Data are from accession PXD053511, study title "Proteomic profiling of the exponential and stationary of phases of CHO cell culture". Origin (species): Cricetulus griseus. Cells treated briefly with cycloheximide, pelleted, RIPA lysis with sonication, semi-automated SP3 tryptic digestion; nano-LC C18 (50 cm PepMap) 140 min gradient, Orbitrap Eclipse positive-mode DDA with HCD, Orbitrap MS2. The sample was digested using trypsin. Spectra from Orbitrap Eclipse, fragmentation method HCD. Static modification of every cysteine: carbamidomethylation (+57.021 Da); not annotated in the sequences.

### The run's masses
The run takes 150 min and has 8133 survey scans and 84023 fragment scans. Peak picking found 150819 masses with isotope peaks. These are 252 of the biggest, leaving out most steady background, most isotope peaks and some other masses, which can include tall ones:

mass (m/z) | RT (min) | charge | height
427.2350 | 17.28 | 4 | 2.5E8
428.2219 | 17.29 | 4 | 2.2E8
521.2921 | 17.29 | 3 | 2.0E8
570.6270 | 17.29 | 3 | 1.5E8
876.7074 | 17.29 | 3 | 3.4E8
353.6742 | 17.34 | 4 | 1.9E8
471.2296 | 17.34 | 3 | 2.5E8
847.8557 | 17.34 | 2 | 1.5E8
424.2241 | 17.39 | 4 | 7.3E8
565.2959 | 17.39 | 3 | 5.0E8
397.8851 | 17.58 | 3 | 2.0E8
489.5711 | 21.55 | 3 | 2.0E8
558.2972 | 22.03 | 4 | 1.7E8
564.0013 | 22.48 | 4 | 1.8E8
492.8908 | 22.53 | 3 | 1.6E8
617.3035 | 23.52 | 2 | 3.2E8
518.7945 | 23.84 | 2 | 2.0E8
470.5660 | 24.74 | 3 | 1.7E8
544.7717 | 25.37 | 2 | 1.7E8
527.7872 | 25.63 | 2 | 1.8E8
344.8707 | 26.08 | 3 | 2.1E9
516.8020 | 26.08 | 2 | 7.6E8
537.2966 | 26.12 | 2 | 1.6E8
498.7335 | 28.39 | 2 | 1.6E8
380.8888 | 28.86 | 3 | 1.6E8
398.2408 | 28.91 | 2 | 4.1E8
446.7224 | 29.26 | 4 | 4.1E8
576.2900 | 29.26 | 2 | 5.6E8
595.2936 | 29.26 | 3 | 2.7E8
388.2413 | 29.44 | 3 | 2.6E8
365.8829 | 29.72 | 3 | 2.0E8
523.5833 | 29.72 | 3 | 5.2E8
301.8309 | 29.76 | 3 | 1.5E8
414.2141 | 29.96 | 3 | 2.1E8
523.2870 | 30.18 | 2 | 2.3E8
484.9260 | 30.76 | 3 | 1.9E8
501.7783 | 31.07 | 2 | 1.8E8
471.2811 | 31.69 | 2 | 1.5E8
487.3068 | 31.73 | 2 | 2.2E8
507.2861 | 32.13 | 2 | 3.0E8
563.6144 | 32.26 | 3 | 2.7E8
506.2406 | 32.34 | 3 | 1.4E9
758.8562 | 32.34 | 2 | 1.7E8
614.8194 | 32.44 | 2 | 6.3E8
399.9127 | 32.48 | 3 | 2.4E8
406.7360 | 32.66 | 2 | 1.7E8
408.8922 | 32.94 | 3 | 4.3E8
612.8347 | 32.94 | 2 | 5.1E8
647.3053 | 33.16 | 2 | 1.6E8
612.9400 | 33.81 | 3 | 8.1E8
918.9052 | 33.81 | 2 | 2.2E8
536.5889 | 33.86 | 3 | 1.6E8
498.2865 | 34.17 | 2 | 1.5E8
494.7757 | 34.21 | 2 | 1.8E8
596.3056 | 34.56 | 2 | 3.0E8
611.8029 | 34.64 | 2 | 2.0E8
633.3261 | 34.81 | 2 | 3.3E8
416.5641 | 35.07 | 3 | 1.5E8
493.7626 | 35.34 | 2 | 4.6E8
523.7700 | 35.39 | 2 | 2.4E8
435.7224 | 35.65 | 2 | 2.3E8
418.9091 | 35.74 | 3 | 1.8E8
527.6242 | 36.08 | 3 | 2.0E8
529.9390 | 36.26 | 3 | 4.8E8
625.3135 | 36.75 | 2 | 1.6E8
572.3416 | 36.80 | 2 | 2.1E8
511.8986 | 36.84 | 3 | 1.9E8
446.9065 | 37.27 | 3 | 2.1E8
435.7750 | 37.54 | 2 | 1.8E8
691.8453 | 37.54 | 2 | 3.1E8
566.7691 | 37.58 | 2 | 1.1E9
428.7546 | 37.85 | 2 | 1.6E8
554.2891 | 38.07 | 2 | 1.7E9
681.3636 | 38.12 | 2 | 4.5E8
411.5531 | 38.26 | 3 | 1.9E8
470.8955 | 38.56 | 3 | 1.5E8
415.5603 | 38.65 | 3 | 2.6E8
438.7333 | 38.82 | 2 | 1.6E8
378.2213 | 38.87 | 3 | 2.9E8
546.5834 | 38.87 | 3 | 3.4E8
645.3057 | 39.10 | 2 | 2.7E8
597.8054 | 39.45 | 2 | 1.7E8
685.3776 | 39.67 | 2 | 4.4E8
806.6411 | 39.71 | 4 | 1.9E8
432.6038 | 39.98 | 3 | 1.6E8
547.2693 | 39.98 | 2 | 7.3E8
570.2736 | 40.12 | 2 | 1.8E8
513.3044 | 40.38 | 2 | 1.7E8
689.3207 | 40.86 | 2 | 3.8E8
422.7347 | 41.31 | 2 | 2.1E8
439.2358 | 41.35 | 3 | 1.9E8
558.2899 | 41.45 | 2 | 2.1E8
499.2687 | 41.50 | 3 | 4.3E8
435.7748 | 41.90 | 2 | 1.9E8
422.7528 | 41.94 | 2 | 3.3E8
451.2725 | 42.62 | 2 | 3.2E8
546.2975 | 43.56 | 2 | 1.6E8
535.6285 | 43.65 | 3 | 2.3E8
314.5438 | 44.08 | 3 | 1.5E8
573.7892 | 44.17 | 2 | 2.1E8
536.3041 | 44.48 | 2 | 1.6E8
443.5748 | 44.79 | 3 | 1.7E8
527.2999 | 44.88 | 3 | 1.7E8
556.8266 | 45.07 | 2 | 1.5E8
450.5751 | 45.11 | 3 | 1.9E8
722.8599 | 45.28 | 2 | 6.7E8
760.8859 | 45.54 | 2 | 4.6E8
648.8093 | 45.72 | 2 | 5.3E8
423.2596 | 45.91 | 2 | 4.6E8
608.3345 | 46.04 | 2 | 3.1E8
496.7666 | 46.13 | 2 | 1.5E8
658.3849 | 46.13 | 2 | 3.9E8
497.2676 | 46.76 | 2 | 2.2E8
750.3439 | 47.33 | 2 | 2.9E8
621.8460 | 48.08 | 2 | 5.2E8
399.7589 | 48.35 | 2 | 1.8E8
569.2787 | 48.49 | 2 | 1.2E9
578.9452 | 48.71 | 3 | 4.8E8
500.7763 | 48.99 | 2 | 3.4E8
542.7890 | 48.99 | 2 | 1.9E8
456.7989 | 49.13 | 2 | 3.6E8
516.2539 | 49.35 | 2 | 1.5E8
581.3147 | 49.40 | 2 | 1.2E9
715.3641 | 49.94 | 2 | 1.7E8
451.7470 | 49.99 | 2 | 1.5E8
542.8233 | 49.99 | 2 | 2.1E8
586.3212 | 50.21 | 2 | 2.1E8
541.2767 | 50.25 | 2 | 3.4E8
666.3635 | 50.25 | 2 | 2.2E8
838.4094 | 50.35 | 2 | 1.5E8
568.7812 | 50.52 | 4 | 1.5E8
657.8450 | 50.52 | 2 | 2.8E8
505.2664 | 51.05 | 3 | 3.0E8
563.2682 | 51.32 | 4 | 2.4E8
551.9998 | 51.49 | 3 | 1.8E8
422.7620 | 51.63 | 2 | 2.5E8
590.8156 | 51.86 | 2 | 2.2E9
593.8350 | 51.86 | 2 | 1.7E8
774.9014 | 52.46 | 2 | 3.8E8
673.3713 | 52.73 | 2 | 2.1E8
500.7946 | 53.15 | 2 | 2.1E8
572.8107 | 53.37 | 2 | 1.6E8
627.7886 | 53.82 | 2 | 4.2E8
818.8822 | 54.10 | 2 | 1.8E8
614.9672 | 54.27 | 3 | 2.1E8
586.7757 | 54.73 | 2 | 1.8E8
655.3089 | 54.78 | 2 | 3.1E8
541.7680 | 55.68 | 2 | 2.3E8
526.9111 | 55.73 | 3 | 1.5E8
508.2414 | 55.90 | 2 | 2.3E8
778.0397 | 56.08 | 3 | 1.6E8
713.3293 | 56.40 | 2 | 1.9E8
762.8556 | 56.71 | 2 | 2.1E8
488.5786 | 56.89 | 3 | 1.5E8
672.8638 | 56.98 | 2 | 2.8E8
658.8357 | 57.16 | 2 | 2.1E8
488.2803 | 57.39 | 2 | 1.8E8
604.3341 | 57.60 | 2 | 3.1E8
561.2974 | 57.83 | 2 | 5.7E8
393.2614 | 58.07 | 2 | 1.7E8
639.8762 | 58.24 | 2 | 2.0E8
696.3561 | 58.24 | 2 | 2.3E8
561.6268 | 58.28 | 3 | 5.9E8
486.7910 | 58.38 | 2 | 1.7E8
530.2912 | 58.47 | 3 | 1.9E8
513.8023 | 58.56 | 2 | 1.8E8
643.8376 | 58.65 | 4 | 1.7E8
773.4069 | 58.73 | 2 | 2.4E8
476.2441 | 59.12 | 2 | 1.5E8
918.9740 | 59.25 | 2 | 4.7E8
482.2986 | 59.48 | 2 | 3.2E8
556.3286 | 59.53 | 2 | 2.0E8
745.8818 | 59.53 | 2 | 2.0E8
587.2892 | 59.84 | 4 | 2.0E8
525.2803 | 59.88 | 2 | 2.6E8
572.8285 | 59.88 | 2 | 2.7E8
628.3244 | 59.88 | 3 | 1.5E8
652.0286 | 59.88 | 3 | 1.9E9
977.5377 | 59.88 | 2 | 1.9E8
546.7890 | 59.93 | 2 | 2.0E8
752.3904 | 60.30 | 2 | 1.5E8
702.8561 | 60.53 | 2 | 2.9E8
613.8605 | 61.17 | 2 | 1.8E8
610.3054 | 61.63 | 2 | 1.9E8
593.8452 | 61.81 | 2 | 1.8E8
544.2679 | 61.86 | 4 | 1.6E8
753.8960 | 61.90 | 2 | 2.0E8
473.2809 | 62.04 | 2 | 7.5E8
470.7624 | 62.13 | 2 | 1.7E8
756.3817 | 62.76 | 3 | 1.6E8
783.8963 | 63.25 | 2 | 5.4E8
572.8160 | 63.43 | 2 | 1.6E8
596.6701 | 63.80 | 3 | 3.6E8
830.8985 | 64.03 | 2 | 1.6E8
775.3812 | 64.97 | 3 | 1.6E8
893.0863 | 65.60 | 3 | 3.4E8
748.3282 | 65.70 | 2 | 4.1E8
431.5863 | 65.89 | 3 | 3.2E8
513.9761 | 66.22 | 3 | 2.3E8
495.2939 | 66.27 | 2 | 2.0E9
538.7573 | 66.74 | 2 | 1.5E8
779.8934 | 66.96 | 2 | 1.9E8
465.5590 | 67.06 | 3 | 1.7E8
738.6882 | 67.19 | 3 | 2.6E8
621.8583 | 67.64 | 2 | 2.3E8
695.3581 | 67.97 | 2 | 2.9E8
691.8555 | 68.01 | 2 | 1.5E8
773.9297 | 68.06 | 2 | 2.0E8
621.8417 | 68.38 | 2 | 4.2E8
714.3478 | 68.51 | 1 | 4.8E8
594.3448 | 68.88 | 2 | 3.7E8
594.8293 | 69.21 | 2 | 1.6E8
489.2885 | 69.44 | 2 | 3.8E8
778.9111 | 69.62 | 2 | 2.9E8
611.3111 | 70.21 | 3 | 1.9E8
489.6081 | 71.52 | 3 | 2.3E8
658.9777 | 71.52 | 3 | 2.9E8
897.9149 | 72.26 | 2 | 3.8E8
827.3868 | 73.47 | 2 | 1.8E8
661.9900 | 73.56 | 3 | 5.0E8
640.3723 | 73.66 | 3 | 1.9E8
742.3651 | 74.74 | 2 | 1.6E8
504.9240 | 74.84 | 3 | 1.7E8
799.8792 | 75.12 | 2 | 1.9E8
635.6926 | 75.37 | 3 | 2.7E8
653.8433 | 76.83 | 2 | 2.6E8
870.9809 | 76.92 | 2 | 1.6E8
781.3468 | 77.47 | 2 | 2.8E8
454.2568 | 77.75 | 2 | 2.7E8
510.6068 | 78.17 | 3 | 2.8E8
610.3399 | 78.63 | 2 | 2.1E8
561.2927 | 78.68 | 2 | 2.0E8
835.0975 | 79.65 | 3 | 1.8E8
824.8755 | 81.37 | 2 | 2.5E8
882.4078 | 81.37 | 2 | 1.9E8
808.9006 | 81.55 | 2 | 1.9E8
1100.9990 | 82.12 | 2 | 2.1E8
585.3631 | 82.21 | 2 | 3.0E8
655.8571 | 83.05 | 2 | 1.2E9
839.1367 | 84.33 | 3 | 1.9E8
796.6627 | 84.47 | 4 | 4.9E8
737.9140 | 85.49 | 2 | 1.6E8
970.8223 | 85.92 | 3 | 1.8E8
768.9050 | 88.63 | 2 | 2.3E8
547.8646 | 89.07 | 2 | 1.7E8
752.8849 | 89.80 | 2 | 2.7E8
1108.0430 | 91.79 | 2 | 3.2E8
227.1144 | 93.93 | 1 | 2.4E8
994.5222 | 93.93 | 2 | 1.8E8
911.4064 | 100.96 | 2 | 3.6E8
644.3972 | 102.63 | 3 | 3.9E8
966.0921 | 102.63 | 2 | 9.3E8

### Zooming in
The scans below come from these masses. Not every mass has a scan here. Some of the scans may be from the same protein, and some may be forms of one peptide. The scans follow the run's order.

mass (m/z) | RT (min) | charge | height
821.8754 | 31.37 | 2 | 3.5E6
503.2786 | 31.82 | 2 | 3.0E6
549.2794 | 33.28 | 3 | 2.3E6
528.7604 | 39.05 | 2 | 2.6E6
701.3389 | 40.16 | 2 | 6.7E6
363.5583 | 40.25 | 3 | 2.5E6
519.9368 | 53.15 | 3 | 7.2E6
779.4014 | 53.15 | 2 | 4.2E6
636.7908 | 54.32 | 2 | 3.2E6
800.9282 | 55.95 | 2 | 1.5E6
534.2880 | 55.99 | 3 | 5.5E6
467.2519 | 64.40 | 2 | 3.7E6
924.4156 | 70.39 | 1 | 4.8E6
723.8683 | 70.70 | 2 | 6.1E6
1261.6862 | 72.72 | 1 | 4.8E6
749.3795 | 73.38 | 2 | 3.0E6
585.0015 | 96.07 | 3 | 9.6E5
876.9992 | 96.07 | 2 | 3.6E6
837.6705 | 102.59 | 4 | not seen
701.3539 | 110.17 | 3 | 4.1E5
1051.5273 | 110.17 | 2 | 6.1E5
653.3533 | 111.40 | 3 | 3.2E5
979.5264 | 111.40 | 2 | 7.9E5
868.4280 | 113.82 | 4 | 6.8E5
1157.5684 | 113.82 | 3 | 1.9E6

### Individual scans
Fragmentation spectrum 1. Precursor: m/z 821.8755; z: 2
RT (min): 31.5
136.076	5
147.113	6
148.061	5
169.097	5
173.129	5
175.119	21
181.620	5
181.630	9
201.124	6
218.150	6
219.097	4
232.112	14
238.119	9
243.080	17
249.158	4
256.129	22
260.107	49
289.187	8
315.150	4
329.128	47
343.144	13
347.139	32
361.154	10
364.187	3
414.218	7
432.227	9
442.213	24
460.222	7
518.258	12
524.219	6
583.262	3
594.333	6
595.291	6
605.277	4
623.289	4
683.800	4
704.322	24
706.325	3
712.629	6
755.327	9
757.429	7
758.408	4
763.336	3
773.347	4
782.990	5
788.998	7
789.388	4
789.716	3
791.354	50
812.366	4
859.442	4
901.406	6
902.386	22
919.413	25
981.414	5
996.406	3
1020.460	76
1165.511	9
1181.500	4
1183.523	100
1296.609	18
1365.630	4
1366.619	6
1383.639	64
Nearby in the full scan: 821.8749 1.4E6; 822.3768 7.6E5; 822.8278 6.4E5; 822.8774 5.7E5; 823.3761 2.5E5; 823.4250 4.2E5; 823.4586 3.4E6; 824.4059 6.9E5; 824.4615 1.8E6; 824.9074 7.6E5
Proposed peptide: VCSIYTQSGENDAAK (99%)
Source protein: LAS1-like (S. cerevisiae) (A0A8C2N2S0)
Ions assigned: 147.113 is y1; 218.150 is y2; 289.187 is y3; 518.258 is y5; 704.322 is y7; 791.354 is y8; 919.413 is y9; 1020.460 is y10; 1183.523 is y11; 1296.609 is y12; 1383.639 is y13; 260.107 is b2; 347.139 is b3; 460.222 is b4; 623.289 is b5; 201.124 is y2-NH3; 773.347 is y8-H2O; 901.406 is y9-H2O; 902.386 is y9-NH3; 1165.511 is y11-H2O; 583.262 is y11-H2O^2; 1365.630 is y13-H2O; 1366.619 is y13-NH3; 763.336 is y14-H2O^2; 329.128 is b3-H2O; 442.213 is b4-H2O; 605.277 is b5-H2O; 706.325 is b6-H2O; 232.112 is a2; 432.227 is a4; 595.291 is a5; 343.144 is int(CSI-H2O); 361.154 is int(CSI); 364.187 is int(SIY); 524.219 is int(CSIY); 136.076 is Imm-Y

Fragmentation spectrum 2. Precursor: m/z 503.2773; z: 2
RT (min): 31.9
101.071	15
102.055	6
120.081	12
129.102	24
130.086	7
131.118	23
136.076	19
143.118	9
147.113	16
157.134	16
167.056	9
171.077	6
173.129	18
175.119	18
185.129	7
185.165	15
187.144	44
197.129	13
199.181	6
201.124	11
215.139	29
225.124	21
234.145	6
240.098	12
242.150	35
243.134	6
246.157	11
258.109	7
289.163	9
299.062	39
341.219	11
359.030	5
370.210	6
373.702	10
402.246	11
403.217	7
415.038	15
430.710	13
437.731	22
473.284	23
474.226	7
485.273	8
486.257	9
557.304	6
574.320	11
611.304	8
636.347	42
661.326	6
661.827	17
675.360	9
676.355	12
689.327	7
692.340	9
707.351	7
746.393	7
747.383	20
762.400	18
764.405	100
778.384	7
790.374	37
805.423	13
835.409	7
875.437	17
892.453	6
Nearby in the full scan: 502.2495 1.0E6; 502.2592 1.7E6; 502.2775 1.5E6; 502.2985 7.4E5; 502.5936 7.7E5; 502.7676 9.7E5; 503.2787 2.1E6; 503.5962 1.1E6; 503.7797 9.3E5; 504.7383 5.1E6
Proposed peptide: LQQYALNR (99%)
Source protein: LAS1-like (S. cerevisiae) (A0A8C2N2S0)
Ions assigned: 175.119 is y1; 289.163 is y2; 402.246 is y3; 473.284 is y4; 636.347 is y5; 764.405 is y6; 242.150 is b2; 370.210 is b3; 747.383 is y6-NH3; 875.437 is y7-NH3; 225.124 is b2-NH3; 101.071 is Imm-Q; 136.076 is Imm-Y

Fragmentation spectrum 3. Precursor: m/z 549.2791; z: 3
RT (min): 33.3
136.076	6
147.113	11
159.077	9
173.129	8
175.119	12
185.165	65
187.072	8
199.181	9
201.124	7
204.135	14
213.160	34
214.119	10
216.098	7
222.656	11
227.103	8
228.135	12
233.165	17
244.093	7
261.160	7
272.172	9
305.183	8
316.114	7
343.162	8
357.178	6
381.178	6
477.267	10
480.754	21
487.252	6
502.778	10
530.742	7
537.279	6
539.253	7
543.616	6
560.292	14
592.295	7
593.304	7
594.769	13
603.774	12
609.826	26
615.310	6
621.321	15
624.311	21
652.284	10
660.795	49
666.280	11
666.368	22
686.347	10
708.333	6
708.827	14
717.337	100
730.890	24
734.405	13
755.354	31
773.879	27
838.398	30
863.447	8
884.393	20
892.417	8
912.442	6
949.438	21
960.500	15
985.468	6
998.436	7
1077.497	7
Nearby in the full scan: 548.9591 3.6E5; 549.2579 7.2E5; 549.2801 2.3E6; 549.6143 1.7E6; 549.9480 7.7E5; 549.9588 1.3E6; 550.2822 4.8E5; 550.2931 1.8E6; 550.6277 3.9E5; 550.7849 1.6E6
Proposed peptide: VLLNEQGHYDATTGK (99%)
Source protein: Membrane frizzled-related protein isoform 2 (H671_4g13117, A0A061I4Z7)
Ions assigned: 147.113 is y1; 204.135 is y2; 305.183 is y3; 477.267 is y5; 592.295 is y6; 755.354 is y7; 892.417 is y8; 949.438 is y9; 1077.497 is y10; 539.253 is y10^2; 603.774 is y11^2; 660.795 is y12^2; 717.337 is y13^2; 773.879 is y14^2; 213.160 is b2; 530.742 is y10-NH3^2; 594.769 is y11-H2O^2; 652.284 is y12-NH3^2; 708.333 is y13-H2O^2; 708.827 is y13-NH3^2; 185.165 is a2; 159.077 is int(TG); 187.072 is int(DA); 216.098 is int(NE-CO); 228.135 is int(LN); 244.093 is int(NE); 357.178 is int(LNE); 136.076 is Imm-Y
Likely interfering peptide: VNEMSSFQR, 2+, precursor 549.26. Ions: 175.119 is y1; 214.119 is b2; 343.162 is b3; 537.279 is y4; 624.311 is y5; 884.393 is y7; 998.436 is y8

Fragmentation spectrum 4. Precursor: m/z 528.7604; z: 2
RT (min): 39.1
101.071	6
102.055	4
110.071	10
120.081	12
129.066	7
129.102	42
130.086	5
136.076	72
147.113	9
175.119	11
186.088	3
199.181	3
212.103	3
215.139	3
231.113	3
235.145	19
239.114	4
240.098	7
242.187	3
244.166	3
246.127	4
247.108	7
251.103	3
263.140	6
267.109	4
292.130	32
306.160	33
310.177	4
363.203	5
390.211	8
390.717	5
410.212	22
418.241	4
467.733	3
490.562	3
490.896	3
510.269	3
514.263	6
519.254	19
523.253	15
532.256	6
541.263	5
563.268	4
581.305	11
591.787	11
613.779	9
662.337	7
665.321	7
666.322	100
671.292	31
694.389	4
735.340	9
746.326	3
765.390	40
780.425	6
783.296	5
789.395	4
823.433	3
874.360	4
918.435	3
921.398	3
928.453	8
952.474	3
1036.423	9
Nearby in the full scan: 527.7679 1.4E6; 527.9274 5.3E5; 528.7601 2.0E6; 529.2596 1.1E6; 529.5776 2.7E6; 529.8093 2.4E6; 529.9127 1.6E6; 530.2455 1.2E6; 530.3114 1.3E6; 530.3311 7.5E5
Proposed peptide: GAYVFENTR (99%)
Source protein: LAS1-like (S. cerevisiae) (A0A8C2N2S0)
Ions assigned: 175.119 is y1; 390.211 is y3; 519.254 is y4; 666.322 is y5; 765.390 is y6; 928.453 is y7; 129.066 is b2; 292.130 is b3; 101.071 is a2; 235.145 is int(YV-CO); 263.140 is int(YV); 102.055 is Imm-E; 120.081 is Imm-F; 136.076 is Imm-Y
Likely interfering peptide: QQFTEEEIYKDR, 3+, precursor 529.26. Ions: 418.241 is y3; 581.305 is y4; 694.389 is y5; 823.433 is y6; 952.474 is y7

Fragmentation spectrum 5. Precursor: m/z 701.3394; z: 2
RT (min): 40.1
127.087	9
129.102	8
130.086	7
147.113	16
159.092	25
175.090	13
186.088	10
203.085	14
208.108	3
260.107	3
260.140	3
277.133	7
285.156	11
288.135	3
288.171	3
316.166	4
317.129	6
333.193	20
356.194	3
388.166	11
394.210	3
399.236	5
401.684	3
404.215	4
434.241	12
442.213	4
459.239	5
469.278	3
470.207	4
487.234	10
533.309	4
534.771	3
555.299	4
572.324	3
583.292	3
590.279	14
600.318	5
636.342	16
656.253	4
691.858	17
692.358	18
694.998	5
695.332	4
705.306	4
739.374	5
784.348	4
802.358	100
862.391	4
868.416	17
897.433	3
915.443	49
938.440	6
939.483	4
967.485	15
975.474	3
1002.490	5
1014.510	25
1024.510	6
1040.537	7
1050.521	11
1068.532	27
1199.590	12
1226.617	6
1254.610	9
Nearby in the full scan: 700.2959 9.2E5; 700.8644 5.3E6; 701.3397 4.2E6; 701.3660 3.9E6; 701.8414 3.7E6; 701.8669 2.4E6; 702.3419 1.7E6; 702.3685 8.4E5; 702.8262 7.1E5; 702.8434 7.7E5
Proposed peptide: AMGQVLPDGEQEK (99%)
Source protein: LAS1-like (S. cerevisiae) (A0A8C2N2S0)
Ions assigned: 147.113 is y1; 404.215 is y3; 590.279 is y5; 705.306 is y6; 802.358 is y7; 401.684 is y7^2; 915.443 is y8; 1014.510 is y9; 1199.590 is y11; 203.085 is b2; 260.107 is b3; 388.166 is b4; 487.234 is b5; 600.318 is b6; 129.102 is y1-H2O; 130.086 is y1-NH3; 784.348 is y7-H2O; 897.433 is y8-H2O; 470.207 is b5-NH3; 583.292 is b6-NH3; 175.090 is a2; 459.239 is a5; 572.324 is a6; 186.088 is int(GQ); 285.156 is int(GQV); 317.129 is int(MGQ); 656.253 is int(PDGEQE)
Likely interfering peptide: ELRPNEEVTWK, 2+, precursor 700.86. Ions: 333.193 is y2; 399.236 is b3; 434.241 is y3; 533.309 is y4; 739.374 is b6; 868.416 is b7; 967.485 is b8; 1002.490 is y8; 1068.532 is b9; 1254.610 is b10

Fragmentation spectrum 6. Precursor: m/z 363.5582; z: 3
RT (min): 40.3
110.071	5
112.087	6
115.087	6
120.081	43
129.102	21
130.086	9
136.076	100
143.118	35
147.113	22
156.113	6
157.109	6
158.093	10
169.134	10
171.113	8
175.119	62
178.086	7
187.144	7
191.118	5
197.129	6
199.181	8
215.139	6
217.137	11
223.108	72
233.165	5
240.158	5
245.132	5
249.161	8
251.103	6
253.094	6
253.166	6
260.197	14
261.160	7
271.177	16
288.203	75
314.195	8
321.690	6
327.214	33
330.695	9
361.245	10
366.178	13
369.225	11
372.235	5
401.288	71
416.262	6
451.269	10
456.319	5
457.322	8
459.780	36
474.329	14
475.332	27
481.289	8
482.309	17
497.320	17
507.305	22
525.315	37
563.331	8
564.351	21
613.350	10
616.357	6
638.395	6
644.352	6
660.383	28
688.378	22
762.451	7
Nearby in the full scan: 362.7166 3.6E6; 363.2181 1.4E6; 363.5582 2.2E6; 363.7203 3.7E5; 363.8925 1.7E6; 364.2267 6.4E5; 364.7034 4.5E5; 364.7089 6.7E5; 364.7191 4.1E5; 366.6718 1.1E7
Proposed peptide: GIRPTYILR (99%)
Source protein: LAS1-like (S. cerevisiae) (A0A8C2N2S0)
Ions assigned: 175.119 is y1; 288.203 is y2; 401.288 is y3; 564.351 is y4; 762.451 is y6; 459.780 is y7^2; 171.113 is b2; 327.214 is b3; 525.315 is b5; 688.378 is b6; 157.109 is y1-H2O; 158.093 is y1-NH3; 271.177 is y2-NH3; 451.269 is y7-NH3^2; 507.305 is b5-H2O; 143.118 is a2; 497.320 is a5; 660.383 is a6; 112.087 is Imm-R-NH3; 136.076 is Imm-Y

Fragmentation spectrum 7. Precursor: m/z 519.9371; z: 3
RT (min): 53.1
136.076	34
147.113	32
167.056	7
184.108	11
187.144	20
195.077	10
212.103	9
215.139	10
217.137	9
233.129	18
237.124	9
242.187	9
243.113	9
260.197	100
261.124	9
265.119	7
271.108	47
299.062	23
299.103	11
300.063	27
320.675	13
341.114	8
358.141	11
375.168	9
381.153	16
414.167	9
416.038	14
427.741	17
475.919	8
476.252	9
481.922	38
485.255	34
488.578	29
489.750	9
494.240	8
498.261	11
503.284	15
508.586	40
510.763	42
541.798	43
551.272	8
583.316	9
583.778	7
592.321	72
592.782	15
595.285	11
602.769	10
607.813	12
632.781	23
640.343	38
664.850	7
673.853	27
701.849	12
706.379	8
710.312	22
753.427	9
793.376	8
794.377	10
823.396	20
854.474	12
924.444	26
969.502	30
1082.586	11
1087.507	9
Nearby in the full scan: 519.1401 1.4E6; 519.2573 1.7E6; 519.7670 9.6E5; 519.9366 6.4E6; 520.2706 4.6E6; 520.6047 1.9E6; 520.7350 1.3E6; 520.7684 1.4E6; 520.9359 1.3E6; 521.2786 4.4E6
Proposed peptide: NPYTLDTLHQDLK (99%)
Source protein: LAS1-like (S. cerevisiae) (A0A8C2N2S0)
Ions assigned: 147.113 is y1; 260.197 is y2; 503.284 is y4; 640.343 is y5; 320.675 is y5^2; 753.427 is y6; 854.474 is y7; 427.741 is y7^2; 969.502 is y8; 485.255 is y8^2; 1082.586 is y9; 541.798 is y9^2; 592.321 is y10^2; 673.853 is y11^2; 481.922 is y12^3; 212.103 is b2; 375.168 is b3; 242.187 is y2-H2O; 476.252 is y8-H2O^2; 583.316 is y10-H2O^2; 664.850 is y11-H2O^2; 195.077 is b2-NH3; 358.141 is b3-NH3; 583.778 is b10-NH3^2; 184.108 is a2; 187.144 is int(TL-CO); 215.139 is int(TL); 233.129 is int(PY-CO); 237.124 is int(YT-CO); 261.124 is int(PY); 265.119 is int(YT); 381.153 is int(HQD); 494.240 is int(LHQD); 136.076 is Imm-Y

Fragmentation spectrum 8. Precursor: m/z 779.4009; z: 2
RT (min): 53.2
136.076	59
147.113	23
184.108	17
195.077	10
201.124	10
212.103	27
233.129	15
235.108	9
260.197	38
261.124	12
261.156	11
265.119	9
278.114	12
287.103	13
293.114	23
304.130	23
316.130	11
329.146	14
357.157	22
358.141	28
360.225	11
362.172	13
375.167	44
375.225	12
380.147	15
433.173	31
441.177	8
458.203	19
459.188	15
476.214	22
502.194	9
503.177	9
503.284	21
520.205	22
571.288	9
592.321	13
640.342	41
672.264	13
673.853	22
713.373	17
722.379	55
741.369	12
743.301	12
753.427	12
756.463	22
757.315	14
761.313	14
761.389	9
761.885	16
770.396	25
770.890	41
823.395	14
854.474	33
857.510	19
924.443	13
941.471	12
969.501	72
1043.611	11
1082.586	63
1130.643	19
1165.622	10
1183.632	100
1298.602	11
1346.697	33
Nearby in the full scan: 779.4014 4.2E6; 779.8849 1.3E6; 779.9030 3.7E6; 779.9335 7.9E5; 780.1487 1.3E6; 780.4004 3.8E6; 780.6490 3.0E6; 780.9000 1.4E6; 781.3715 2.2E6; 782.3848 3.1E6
Same neutral mass as scan 7, at another charge and at about the same time. Shared peaks include that scan's y4, y5, y6, y7, y8, y9, y10^2 and y11^2.
Proposed peptide: NPYTLDTLHQDLK (99%)
Source protein: LAS1-like (S. cerevisiae) (A0A8C2N2S0)
Ions assigned: 147.113 is y1; 260.197 is y2; 375.225 is y3; 503.284 is y4; 640.342 is y5; 753.427 is y6; 854.474 is y7; 969.501 is y8; 1082.586 is y9; 1183.632 is y10; 592.321 is y10^2; 1346.697 is y11; 673.853 is y11^2; 722.379 is y12^2; 212.103 is b2; 375.167 is b3; 476.214 is b4; 1298.602 is b11; 1165.622 is y10-H2O; 713.373 is y12-H2O^2; 195.077 is b2-NH3; 357.157 is b3-H2O; 358.141 is b3-NH3; 458.203 is b4-H2O; 459.188 is b4-NH3; 571.288 is b5-H2O; 184.108 is a2; 770.396 is prec-H2O^2; 770.890 is prec-NH3^2; 233.129 is int(PY-CO); 261.124 is int(PY); 265.119 is int(YT); 362.172 is int(PYT); 136.076 is Imm-Y

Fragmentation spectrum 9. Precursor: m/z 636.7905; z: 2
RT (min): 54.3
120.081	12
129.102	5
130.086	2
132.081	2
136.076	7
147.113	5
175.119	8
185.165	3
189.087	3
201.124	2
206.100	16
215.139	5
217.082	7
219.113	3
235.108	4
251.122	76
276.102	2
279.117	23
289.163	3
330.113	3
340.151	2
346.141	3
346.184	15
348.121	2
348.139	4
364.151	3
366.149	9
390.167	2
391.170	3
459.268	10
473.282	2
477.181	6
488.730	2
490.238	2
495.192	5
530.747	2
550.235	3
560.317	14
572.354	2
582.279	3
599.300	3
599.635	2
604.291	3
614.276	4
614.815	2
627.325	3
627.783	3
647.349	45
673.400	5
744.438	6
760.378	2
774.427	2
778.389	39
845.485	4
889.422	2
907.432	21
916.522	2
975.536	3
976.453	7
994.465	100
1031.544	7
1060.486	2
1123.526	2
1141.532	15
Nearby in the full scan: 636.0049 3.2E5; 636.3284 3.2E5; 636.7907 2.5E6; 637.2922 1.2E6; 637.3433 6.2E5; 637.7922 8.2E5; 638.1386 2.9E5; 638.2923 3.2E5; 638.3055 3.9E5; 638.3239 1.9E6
Proposed peptide: MFSEMSTLGNR (99%)
Source protein: LAS1-like (S. cerevisiae) (A0A8C2N2S0)
Ions assigned: 175.119 is y1; 289.163 is y2; 346.184 is y3; 459.268 is y4; 560.317 is y5; 647.349 is y6; 778.389 is y7; 907.432 is y8; 994.465 is y9; 1141.532 is y10; 279.117 is b2; 366.149 is b3; 495.192 is b4; 760.378 is y7-H2O; 889.422 is y8-H2O; 976.453 is y9-H2O; 488.730 is y9-H2O^2; 1123.526 is y10-H2O; 348.139 is b3-H2O; 477.181 is b4-H2O; 251.122 is a2; 627.783 is prec-H2O^2; 189.087 is int(ST); 215.139 is int(TL); 217.082 is int(SE); 235.108 is int(FS); 330.113 is int(SEM-H2O); 346.141 is int(FSE-H2O); 348.121 is int(SEM); 364.151 is int(FSE); 120.081 is Imm-F

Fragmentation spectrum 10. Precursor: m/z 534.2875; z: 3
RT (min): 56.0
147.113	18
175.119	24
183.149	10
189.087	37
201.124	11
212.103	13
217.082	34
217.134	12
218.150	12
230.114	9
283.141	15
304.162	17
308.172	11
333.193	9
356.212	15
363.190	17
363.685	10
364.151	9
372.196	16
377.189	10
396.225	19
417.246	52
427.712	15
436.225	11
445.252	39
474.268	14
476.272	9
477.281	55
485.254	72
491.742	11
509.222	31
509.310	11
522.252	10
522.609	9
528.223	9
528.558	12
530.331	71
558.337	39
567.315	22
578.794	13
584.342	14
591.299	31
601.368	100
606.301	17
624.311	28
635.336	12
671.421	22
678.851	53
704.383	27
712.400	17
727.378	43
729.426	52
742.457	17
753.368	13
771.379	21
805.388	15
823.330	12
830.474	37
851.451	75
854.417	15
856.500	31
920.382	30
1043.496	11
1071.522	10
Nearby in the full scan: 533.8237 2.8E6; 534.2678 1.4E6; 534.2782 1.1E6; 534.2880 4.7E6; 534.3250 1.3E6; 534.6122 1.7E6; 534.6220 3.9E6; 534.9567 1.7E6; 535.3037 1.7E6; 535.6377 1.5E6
Proposed peptide: GLHSQTFTQALLER (99%)
Source protein: LAS1-like (S. cerevisiae) (A0A8C2N2S0)
Ions assigned: 175.119 is y1; 304.162 is y2; 417.246 is y3; 530.331 is y4; 601.368 is y5; 729.426 is y6; 830.474 is y7; 308.172 is b3; 624.311 is b6; 771.379 is b7; 1071.522 is b10; 584.342 is y5-NH3; 712.400 is y6-NH3; 356.212 is y6-H2O^2; 606.301 is b6-H2O; 753.368 is b7-H2O; 854.417 is b8-H2O; 427.712 is b8-H2O^2; 491.742 is b9-H2O^2

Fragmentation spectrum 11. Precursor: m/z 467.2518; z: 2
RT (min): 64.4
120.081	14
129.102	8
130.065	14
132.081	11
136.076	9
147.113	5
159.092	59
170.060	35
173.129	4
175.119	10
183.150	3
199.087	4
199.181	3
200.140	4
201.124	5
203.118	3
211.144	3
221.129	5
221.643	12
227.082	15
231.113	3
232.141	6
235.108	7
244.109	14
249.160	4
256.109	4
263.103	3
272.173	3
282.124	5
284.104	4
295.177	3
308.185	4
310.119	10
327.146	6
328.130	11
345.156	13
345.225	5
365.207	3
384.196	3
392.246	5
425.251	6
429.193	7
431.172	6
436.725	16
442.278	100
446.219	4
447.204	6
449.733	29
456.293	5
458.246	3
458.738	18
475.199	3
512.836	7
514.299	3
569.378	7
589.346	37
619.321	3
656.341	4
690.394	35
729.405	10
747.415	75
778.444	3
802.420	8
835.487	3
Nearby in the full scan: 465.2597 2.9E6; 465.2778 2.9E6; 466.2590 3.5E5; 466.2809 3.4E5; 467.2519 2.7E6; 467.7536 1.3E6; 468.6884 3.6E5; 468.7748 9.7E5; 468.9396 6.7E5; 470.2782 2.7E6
Proposed peptide: WGTFPIGR (99%)
Source protein: LAS1-like (S. cerevisiae) (A0A8C2N2S0)
Ions assigned: 175.119 is y1; 232.141 is y2; 345.225 is y3; 442.278 is y4; 221.643 is y4^2; 589.346 is y5; 295.177 is y5^2; 690.394 is y6; 747.415 is y7; 244.109 is b2; 345.156 is b3; 425.251 is y4-NH3; 729.405 is y7-H2O; 365.207 is y7-H2O^2; 327.146 is b3-H2O; 458.246 is prec-H2O^2; 458.738 is prec-NH3^2; 183.150 is int(PI-CO); 211.144 is int(PI); 120.081 is Imm-F; 159.092 is Imm-W

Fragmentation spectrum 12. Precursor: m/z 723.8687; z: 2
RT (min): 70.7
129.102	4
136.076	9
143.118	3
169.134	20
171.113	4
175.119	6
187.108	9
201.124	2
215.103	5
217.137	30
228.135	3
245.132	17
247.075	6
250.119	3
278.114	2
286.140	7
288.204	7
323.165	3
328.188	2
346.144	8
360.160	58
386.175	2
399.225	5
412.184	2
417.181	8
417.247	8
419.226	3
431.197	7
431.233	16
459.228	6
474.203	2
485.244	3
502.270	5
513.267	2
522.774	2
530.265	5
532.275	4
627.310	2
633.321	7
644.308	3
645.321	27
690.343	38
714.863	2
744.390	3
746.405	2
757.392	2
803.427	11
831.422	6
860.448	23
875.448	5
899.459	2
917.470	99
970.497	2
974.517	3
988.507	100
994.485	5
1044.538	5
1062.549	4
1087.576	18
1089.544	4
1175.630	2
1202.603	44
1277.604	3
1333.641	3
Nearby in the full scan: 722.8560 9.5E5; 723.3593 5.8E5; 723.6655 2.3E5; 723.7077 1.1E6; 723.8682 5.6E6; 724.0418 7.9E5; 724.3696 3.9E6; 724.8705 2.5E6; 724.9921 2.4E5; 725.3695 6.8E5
Proposed peptide: LMDVAGGLGTDELR (99%)
Source protein: LAS1-like (S. cerevisiae) (A0A8C2N2S0)
Ions assigned: 175.119 is y1; 288.204 is y2; 417.247 is y3; 532.275 is y4; 633.321 is y5; 690.343 is y6; 803.427 is y7; 860.448 is y8; 917.470 is y9; 988.507 is y10; 1087.576 is y11; 1202.603 is y12; 1333.641 is y13; 245.132 is b2; 360.160 is b3; 459.228 is b4; 530.265 is b5; 644.308 is b7; 757.392 is b8; 899.459 is y9-H2O; 970.497 is y10-H2O; 217.137 is a2; 431.233 is a4; 502.270 is a5; 714.863 is prec-H2O^2; 143.118 is int(VA-CO); 171.113 is int(VA); 187.108 is int(DV-CO); 215.103 is int(DV); 228.135 is int(VAG); 247.075 is int(MD); 286.140 is int(DVA); 346.144 is int(MDV); 417.181 is int(MDVA)
Likely interfering peptide: NYIKVDELSLYSVPEGQSK, 3+, precursor 723.71. Ions: 278.114 is b2; 419.226 is y4; 645.321 is y6; 744.390 is y7; 831.422 is y8; 994.485 is y9; 1062.549 is b9; 1175.630 is b10

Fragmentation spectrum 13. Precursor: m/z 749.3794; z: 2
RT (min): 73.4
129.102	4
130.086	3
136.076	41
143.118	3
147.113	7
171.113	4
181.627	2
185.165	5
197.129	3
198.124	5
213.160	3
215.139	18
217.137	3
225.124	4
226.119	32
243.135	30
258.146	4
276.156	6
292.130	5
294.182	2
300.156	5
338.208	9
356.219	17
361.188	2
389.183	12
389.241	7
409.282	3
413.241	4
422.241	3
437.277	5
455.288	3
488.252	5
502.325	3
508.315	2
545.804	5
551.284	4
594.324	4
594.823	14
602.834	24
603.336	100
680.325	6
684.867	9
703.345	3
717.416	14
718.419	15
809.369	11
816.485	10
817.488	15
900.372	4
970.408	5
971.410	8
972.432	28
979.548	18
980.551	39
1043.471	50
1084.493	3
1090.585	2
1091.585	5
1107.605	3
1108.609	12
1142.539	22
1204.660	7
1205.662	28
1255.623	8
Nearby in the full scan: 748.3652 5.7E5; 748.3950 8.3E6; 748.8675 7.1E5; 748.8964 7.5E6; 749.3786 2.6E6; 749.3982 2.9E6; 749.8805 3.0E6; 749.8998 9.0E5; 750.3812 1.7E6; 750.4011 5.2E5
Proposed peptide: ELLVAYEEEQFK (99%)
Source protein: LAS1-like (S. cerevisiae) (A0A8C2N2S0)
Ions assigned: 147.113 is y1; 294.182 is y2; 422.241 is y3; 551.284 is y4; 680.325 is y5; 809.369 is y6; 972.432 is y7; 1043.471 is y8; 1142.539 is y9; 1255.623 is y10; 243.135 is b2; 356.219 is b3; 455.288 is b4; 129.102 is y1-H2O; 130.086 is y1-NH3; 225.124 is b2-H2O; 338.208 is b3-H2O; 437.277 is b4-H2O; 508.315 is b5-H2O; 215.139 is a2; 136.076 is Imm-Y
Likely interfering peptide: AGYPQYVSQILEK, 2+, precursor 748.40. Ions: 276.156 is y2; 292.130 is b3; 389.183 is b4; 389.241 is y3; 502.325 is y4; 717.416 is y6; 816.485 is y7; 979.548 is y8; 1107.605 is y9; 1204.660 is y10

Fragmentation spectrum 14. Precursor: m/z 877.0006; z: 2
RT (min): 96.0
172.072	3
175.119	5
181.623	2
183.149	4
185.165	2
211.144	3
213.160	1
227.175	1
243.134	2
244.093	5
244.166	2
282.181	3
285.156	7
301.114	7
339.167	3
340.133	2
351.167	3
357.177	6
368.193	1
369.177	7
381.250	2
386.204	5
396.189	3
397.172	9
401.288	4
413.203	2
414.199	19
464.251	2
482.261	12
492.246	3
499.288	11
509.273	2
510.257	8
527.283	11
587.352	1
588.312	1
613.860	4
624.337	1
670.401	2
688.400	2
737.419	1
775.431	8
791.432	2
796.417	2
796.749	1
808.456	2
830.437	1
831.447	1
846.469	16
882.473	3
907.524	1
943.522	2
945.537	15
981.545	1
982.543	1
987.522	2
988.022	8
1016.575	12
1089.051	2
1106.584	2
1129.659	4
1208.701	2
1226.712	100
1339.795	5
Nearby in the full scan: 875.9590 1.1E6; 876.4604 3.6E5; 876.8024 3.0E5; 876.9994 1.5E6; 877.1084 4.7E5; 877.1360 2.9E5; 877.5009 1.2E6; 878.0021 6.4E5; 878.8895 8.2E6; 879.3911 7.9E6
Proposed peptide: LGNELPLAVASTADLIR (99%)
Source protein: LAS1-like (S. cerevisiae) (A0A8C2N2S0)
Ions assigned: 175.119 is y1; 401.288 is y3; 587.352 is y5; 688.400 is y6; 775.431 is y7; 846.469 is y8; 945.537 is y9; 1016.575 is y10; 1129.659 is y11; 1226.712 is y12; 613.860 is y12^2; 1339.795 is y13; 670.401 is y13^2; 285.156 is b3; 414.199 is b4; 527.283 is b5; 624.337 is b6; 737.419 is b7; 808.456 is b8; 907.524 is b9; 499.288 is y4-NH3; 1208.701 is y12-H2O; 396.189 is b4-H2O; 397.172 is b4-NH3; 509.273 is b5-H2O; 510.257 is b5-NH3; 791.432 is b8-NH3; 386.204 is a4; 172.072 is int(GN); 183.149 is int(LP-CO); 211.144 is int(LP); 227.175 is int(LI); 243.134 is int(EL); 244.093 is int(NE); 282.181 is int(PLA); 301.114 is int(GNE); 339.167 is int(NEL-H2O); 357.177 is int(NEL); 381.250 is int(PLAV)

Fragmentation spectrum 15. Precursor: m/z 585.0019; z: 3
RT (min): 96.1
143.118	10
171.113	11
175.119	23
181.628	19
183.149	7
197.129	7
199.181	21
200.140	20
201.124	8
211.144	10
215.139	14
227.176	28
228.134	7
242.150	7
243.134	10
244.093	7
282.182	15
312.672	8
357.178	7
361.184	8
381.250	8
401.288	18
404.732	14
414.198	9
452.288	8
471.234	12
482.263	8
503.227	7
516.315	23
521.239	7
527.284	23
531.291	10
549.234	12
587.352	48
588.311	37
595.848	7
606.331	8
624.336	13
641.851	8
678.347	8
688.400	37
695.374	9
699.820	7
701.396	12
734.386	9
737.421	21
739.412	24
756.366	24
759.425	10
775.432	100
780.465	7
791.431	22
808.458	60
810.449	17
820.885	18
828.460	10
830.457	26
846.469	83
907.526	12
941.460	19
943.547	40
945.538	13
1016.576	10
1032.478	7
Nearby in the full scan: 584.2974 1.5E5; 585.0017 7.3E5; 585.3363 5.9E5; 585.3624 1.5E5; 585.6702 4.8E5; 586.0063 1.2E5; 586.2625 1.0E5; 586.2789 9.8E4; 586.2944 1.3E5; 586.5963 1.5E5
The same neutral mass as scan 14, at another charge and at about the same time. Shared peaks include scan 14's y1, y3, y5, y6, y7, y8, y9 and y10.
Proposed peptide: LGNELPLAVASTADLIR (99%)
Source protein: LAS1-like (S. cerevisiae) (A0A8C2N2S0)
Ions assigned: 175.119 is y1; 401.288 is y3; 516.315 is y4; 587.352 is y5; 688.400 is y6; 775.432 is y7; 846.469 is y8; 945.538 is y9; 1016.576 is y10; 171.113 is b2; 414.198 is b4; 527.284 is b5; 624.336 is b6; 737.421 is b7; 808.458 is b8; 907.526 is b9; 828.460 is y8-H2O; 606.331 is b6-H2O; 791.431 is b8-NH3; 143.118 is a2; 780.465 is a8; 183.149 is int(LP-CO); 199.181 is int(LI-CO); 211.144 is int(LP); 215.139 is int(EL-CO); 227.176 is int(LI); 242.150 is int(AVA); 243.134 is int(EL); 244.093 is int(NE); 282.182 is int(PLA); 357.178 is int(NEL); 381.250 is int(PLAV); 452.288 is int(PLAVA)

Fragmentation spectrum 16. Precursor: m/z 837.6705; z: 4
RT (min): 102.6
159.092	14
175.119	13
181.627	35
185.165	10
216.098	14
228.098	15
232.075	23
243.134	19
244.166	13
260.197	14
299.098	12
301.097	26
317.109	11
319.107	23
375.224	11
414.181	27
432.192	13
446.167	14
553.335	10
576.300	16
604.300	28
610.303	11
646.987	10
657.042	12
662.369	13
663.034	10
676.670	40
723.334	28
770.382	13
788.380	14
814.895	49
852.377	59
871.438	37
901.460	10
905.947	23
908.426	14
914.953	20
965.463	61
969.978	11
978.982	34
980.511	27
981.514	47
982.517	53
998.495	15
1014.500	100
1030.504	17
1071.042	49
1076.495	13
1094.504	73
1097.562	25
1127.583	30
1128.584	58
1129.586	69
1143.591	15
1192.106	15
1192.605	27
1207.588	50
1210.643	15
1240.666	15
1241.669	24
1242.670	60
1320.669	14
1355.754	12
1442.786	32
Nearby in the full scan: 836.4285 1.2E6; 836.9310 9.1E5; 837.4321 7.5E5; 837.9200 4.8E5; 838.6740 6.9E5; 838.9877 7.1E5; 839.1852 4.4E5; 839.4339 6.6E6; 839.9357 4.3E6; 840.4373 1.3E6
Proposed peptide: unknown
Several fragments fit a peptide of similar m/z: ACSIIFPLIYSEMK, 2+, precursor 836.43. Ions: 232.075 is b2; 319.107 is b3; 432.192 is b4; 980.511 is y8; 1127.583 is y9; 1240.666 is y10

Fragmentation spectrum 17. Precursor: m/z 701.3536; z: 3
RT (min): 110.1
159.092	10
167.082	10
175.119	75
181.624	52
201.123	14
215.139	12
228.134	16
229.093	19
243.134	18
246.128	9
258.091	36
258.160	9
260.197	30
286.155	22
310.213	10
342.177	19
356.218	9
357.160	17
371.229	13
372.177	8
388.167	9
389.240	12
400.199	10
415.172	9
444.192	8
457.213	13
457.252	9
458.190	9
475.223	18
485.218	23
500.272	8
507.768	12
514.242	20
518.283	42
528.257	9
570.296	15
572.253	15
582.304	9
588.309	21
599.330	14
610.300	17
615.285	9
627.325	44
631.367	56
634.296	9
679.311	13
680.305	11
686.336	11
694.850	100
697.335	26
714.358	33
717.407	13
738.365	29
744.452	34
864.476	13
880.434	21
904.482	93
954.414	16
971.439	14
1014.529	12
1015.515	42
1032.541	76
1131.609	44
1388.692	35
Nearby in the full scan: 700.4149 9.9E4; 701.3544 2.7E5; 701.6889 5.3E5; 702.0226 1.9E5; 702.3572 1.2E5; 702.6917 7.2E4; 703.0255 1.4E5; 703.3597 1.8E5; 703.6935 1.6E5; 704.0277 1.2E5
Proposed peptide: VWNNLSPCVQCILEELK (99%)
Source protein: LAS1-like (S. cerevisiae) (A0A8C2N2S0)
Ions assigned: 260.197 is y2; 389.240 is y3; 518.283 is y4; 631.367 is y5; 744.452 is y6; 904.482 is y7; 1032.541 is y8; 1131.609 is y9; 1388.692 is y11; 694.850 is y11^2; 738.365 is y12^2; 286.155 is b2; 400.199 is b3; 514.242 is b4; 627.325 is b5; 714.358 is b6; 971.439 is b8; 371.229 is y3-H2O; 500.272 is y4-H2O; 1014.529 is y8-H2O; 1015.515 is y8-NH3; 507.768 is y8-H2O^2; 686.336 is y11-NH3^2; 610.300 is b5-NH3; 697.335 is b6-NH3; 954.414 is b8-NH3; 258.160 is a2; 599.330 is a5; 201.123 is int(LS); 215.139 is int(LE-CO); 228.134 is int(NL); 229.093 is int(NN); 243.134 is int(LE); 258.091 is int(PC); 342.177 is int(NNL); 356.218 is int(ILE); 357.160 is int(PCV); 372.177 is int(LEE); 388.167 is int(CVQ); 415.172 is int(WNN); 444.192 is int(SPCV); 485.218 is int(PCVQ); 528.257 is int(WNNL); 159.092 is Imm-W

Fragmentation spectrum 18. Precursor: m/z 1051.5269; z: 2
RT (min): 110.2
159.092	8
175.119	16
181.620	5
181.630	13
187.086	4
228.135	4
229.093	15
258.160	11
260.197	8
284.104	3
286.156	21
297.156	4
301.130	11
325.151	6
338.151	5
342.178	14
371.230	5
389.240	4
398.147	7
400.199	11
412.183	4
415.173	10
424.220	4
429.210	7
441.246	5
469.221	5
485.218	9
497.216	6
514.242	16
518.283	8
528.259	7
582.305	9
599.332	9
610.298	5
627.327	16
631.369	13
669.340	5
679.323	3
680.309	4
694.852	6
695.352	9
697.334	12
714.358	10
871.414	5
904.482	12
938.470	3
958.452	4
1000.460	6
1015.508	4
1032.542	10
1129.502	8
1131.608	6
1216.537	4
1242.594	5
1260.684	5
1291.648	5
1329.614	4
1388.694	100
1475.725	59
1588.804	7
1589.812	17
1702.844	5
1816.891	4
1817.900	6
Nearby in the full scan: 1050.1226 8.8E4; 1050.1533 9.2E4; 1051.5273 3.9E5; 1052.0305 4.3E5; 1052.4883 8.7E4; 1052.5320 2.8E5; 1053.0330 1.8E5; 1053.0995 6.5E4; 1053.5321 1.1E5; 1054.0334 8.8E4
The same neutral mass as scan 17, at another charge and at about the same time. Shared peaks include scan 17's y3, y4, y5, y7, y8, y9, y11 and y11^2.
Proposed peptide: VWNNLSPCVQCILEELK (99%)
Source protein: LAS1-like (S. cerevisiae) (A0A8C2N2S0)
Ions assigned: 260.197 is y2; 389.240 is y3; 518.283 is y4; 631.369 is y5; 904.482 is y7; 1032.542 is y8; 1131.608 is y9; 1291.648 is y10; 1388.694 is y11; 694.852 is y11^2; 1475.725 is y12; 1588.804 is y13; 1702.844 is y14; 1816.891 is y15; 286.156 is b2; 400.199 is b3; 514.242 is b4; 627.327 is b5; 714.358 is b6; 371.230 is y3-H2O; 1015.508 is y8-NH3; 497.216 is b4-NH3; 610.298 is b5-NH3; 697.334 is b6-NH3; 258.160 is a2; 599.332 is a5; 228.135 is int(NL); 229.093 is int(NN); 301.130 is int(WN); 342.178 is int(NNL); 415.173 is int(WNN); 429.210 is int(NNLS); 485.218 is int(PCVQ); 528.259 is int(WNNL); 159.092 is Imm-W; 695.352 is y11^2 isotope; 1817.900 is y15 isotope

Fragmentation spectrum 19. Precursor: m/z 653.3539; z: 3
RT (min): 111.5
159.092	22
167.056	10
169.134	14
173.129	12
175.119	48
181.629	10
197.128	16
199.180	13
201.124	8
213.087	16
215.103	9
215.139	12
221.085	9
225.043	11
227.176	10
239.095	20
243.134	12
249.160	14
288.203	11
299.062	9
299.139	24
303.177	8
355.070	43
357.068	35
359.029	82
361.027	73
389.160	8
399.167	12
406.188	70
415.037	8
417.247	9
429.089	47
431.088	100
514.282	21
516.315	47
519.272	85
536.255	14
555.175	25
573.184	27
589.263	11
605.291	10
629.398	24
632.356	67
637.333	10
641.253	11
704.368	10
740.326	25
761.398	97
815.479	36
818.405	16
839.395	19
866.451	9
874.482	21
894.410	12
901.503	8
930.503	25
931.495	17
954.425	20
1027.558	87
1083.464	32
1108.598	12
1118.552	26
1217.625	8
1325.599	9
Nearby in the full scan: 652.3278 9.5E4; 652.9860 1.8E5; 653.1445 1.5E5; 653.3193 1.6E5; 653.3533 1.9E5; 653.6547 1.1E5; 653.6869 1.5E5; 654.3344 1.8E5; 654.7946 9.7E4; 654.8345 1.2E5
Proposed peptide: YLAQEVNIPDWIVELR (99%)
Source protein: LAS1-like (S. cerevisiae) (A0A8C2N2S0)
Ions assigned: 175.119 is y1; 288.203 is y2; 417.247 is y3; 516.315 is y4; 629.398 is y5; 815.479 is y6; 930.503 is y7; 1027.558 is y8; 514.282 is y8^2; 605.291 is b5; 704.368 is b6; 818.405 is b7; 931.495 is b8; 249.160 is a2; 399.167 is int(PDW); 159.092 is Imm-W

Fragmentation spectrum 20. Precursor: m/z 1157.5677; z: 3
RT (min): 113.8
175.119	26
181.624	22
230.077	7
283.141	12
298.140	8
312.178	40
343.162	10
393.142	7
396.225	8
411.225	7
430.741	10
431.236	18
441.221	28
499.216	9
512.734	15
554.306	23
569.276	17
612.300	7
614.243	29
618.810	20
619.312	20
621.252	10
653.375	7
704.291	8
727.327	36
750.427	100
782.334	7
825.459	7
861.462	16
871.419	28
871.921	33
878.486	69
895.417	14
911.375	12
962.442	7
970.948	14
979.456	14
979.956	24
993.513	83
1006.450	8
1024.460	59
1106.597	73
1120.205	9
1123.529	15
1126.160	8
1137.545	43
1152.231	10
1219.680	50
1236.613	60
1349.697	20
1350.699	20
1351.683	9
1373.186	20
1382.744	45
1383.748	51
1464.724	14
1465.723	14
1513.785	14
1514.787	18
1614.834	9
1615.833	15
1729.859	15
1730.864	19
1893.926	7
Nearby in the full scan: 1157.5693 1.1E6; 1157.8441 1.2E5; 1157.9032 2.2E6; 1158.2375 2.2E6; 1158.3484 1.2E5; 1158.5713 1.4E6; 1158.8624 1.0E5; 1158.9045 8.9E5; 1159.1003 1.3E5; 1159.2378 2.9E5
Proposed peptide: PIGQTDDPAELVLDNYDTMYLLDQPVLEHR (55%); or IPGQTDDPAELVLDNYDTMYLLDQPVLEHR (20%)
The peaks leave doubt about the order of one residue pair.
Ions assigned, assuming the first: 175.119 is y1; 312.178 is y2; 441.221 is y3; 554.306 is y4; 653.375 is y5; 750.427 is y6; 878.486 is y7; 993.513 is y8; 1106.597 is y9; 1219.680 is y10; 1382.744 is y11; 1513.785 is y12; 1614.834 is y13; 1729.859 is y14; 396.225 is b4; 612.300 is b6; 727.327 is b7; 895.417 is b9; 1024.460 is b10; 1137.545 is b11; 1236.613 is b12; 1349.697 is b13; 1464.724 is b14; 861.462 is y7-NH3; 430.741 is y7-H2O^2; 431.236 is y7-NH3^2; 1006.450 is b10-H2O; 230.077 is int(DN); 298.140 is int(PAE); 343.162 is int(LDN); 393.142 is int(DNY); 411.225 is int(PAEL); 1350.699 is b13 isotope; 1383.748 is y11 isotope; 1465.723 is b14 isotope; 1514.787 is y12 isotope; 1615.833 is y13 isotope; 1730.864 is y14 isotope

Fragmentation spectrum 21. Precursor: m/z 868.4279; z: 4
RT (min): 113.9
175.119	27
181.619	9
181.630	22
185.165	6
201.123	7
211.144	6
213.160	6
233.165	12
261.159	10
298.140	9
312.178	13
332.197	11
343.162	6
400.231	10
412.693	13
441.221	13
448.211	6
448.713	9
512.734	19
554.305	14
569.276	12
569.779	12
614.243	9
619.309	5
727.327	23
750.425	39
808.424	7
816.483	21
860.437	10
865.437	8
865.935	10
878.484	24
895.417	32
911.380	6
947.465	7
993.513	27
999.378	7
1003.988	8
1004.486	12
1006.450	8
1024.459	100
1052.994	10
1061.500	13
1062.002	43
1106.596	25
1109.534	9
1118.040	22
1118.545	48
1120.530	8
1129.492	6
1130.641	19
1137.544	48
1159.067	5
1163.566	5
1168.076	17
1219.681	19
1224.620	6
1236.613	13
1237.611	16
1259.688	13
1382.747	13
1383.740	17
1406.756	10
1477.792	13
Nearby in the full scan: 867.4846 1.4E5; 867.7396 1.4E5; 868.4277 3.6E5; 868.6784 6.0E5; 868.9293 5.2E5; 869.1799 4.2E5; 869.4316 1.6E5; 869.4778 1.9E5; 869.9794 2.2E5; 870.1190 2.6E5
Proposed peptide: IPGQTDDPAELVLDNYDTMYLLDQPVLEHR (85%); or PIGQTDDPAELVLDNYDTMYLLDQPVLEHR (10%)
The peaks leave doubt about the order of one residue pair.
Source protein: LAS1-like (S. cerevisiae) (A0A8C2N2S0)
Ions assigned, assuming the first: 175.119 is y1; 312.178 is y2; 441.221 is y3; 554.305 is y4; 750.425 is y6; 878.484 is y7; 993.513 is y8; 1106.596 is y9; 1219.681 is y10; 1382.747 is y11; 865.437 is y14^2; 1003.988 is y16^2; 1061.500 is y17^2; 1118.040 is y18^2; 211.144 is b2; 727.327 is b7; 895.417 is b9; 1024.459 is b10; 1137.544 is b11; 1236.613 is b12; 1052.994 is y17-NH3^2; 1109.534 is y18-NH3^2; 1159.067 is y19-NH3^2; 1006.450 is b10-H2O; 185.165 is int(LV-CO); 213.160 is int(LV); 298.140 is int(PAE); 343.162 is int(LDN); 614.243 is int(PGQTDD); 865.935 is y14^2 isotope; 1004.486 is y16^2 isotope; 1118.545 is y18^2 isotope; 1237.611 is b12 isotope; 1383.740 is y11 isotope

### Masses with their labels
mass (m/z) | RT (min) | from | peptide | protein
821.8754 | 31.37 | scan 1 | VCSIYTQSGENDAAK | LAS1-like (S. cerevisiae) (A0A8C2N2S0)
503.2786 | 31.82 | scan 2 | LQQYALNR | LAS1-like (S. cerevisiae) (A0A8C2N2S0)
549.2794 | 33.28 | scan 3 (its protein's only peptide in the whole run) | VLLNEQGHYDATTGK | Membrane frizzled-related protein isoform 2 (A0A061I4Z7) (rests on one peptide)
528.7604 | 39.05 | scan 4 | GAYVFENTR | LAS1-like (S. cerevisiae) (A0A8C2N2S0)
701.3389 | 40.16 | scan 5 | AMGQVLPDGEQEK | LAS1-like (S. cerevisiae) (A0A8C2N2S0)
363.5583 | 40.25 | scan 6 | GIRPTYILR | LAS1-like (S. cerevisiae) (A0A8C2N2S0)
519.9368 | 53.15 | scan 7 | NPYTLDTLHQDLK | LAS1-like (S. cerevisiae) (A0A8C2N2S0)
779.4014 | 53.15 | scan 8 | NPYTLDTLHQDLK | LAS1-like (S. cerevisiae) (A0A8C2N2S0)
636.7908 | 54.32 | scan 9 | MFSEMSTLGNR | LAS1-like (S. cerevisiae) (A0A8C2N2S0)
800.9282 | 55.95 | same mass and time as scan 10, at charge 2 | GLHSQTFTQALLER | LAS1-like (S. cerevisiae) (A0A8C2N2S0)
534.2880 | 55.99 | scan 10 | GLHSQTFTQALLER | LAS1-like (S. cerevisiae) (A0A8C2N2S0)
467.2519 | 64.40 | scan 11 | WGTFPIGR | LAS1-like (S. cerevisiae) (A0A8C2N2S0)
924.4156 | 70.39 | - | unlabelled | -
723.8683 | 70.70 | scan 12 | LMDVAGGLGTDELR | LAS1-like (S. cerevisiae) (A0A8C2N2S0)
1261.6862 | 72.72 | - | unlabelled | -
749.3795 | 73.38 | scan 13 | ELLVAYEEEQFK | LAS1-like (S. cerevisiae) (A0A8C2N2S0)
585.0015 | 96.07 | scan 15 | LGNELPLAVASTADLIR | LAS1-like (S. cerevisiae) (A0A8C2N2S0)
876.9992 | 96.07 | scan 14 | LGNELPLAVASTADLIR | LAS1-like (S. cerevisiae) (A0A8C2N2S0)
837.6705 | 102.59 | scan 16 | unlabelled | -
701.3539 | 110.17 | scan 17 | VWNNLSPCVQCILEELK | LAS1-like (S. cerevisiae) (A0A8C2N2S0)
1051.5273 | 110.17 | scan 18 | VWNNLSPCVQCILEELK | LAS1-like (S. cerevisiae) (A0A8C2N2S0)
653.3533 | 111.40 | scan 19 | YLAQEVNIPDWIVELR | LAS1-like (S. cerevisiae) (A0A8C2N2S0)
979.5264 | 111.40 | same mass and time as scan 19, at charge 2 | YLAQEVNIPDWIVELR | LAS1-like (S. cerevisiae) (A0A8C2N2S0)
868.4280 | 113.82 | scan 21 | IPGQTDDPAELVLDNYDTMYLLDQPVLEHR | LAS1-like (S. cerevisiae) (A0A8C2N2S0)
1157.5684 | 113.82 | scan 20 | PIGQTDDPAELVLDNYDTMYLLDQPVLEHR (uncertain) | -

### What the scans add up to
- Scans 1, 2, 4, 5, 6, 7, 8, 9, 10, 11, 12, 13, 14, 15, 17, 18, 19 and 21: 15 peptides of LAS1-like (S. cerevisiae) (A0A8C2N2S0). These scans cover residues 50-57, 65-81, 84-97, 125-140, 255-266, 280-296, 372-405, 471-483, 487-501, 512-524, 632-640 and 663-700 of its 753 residues.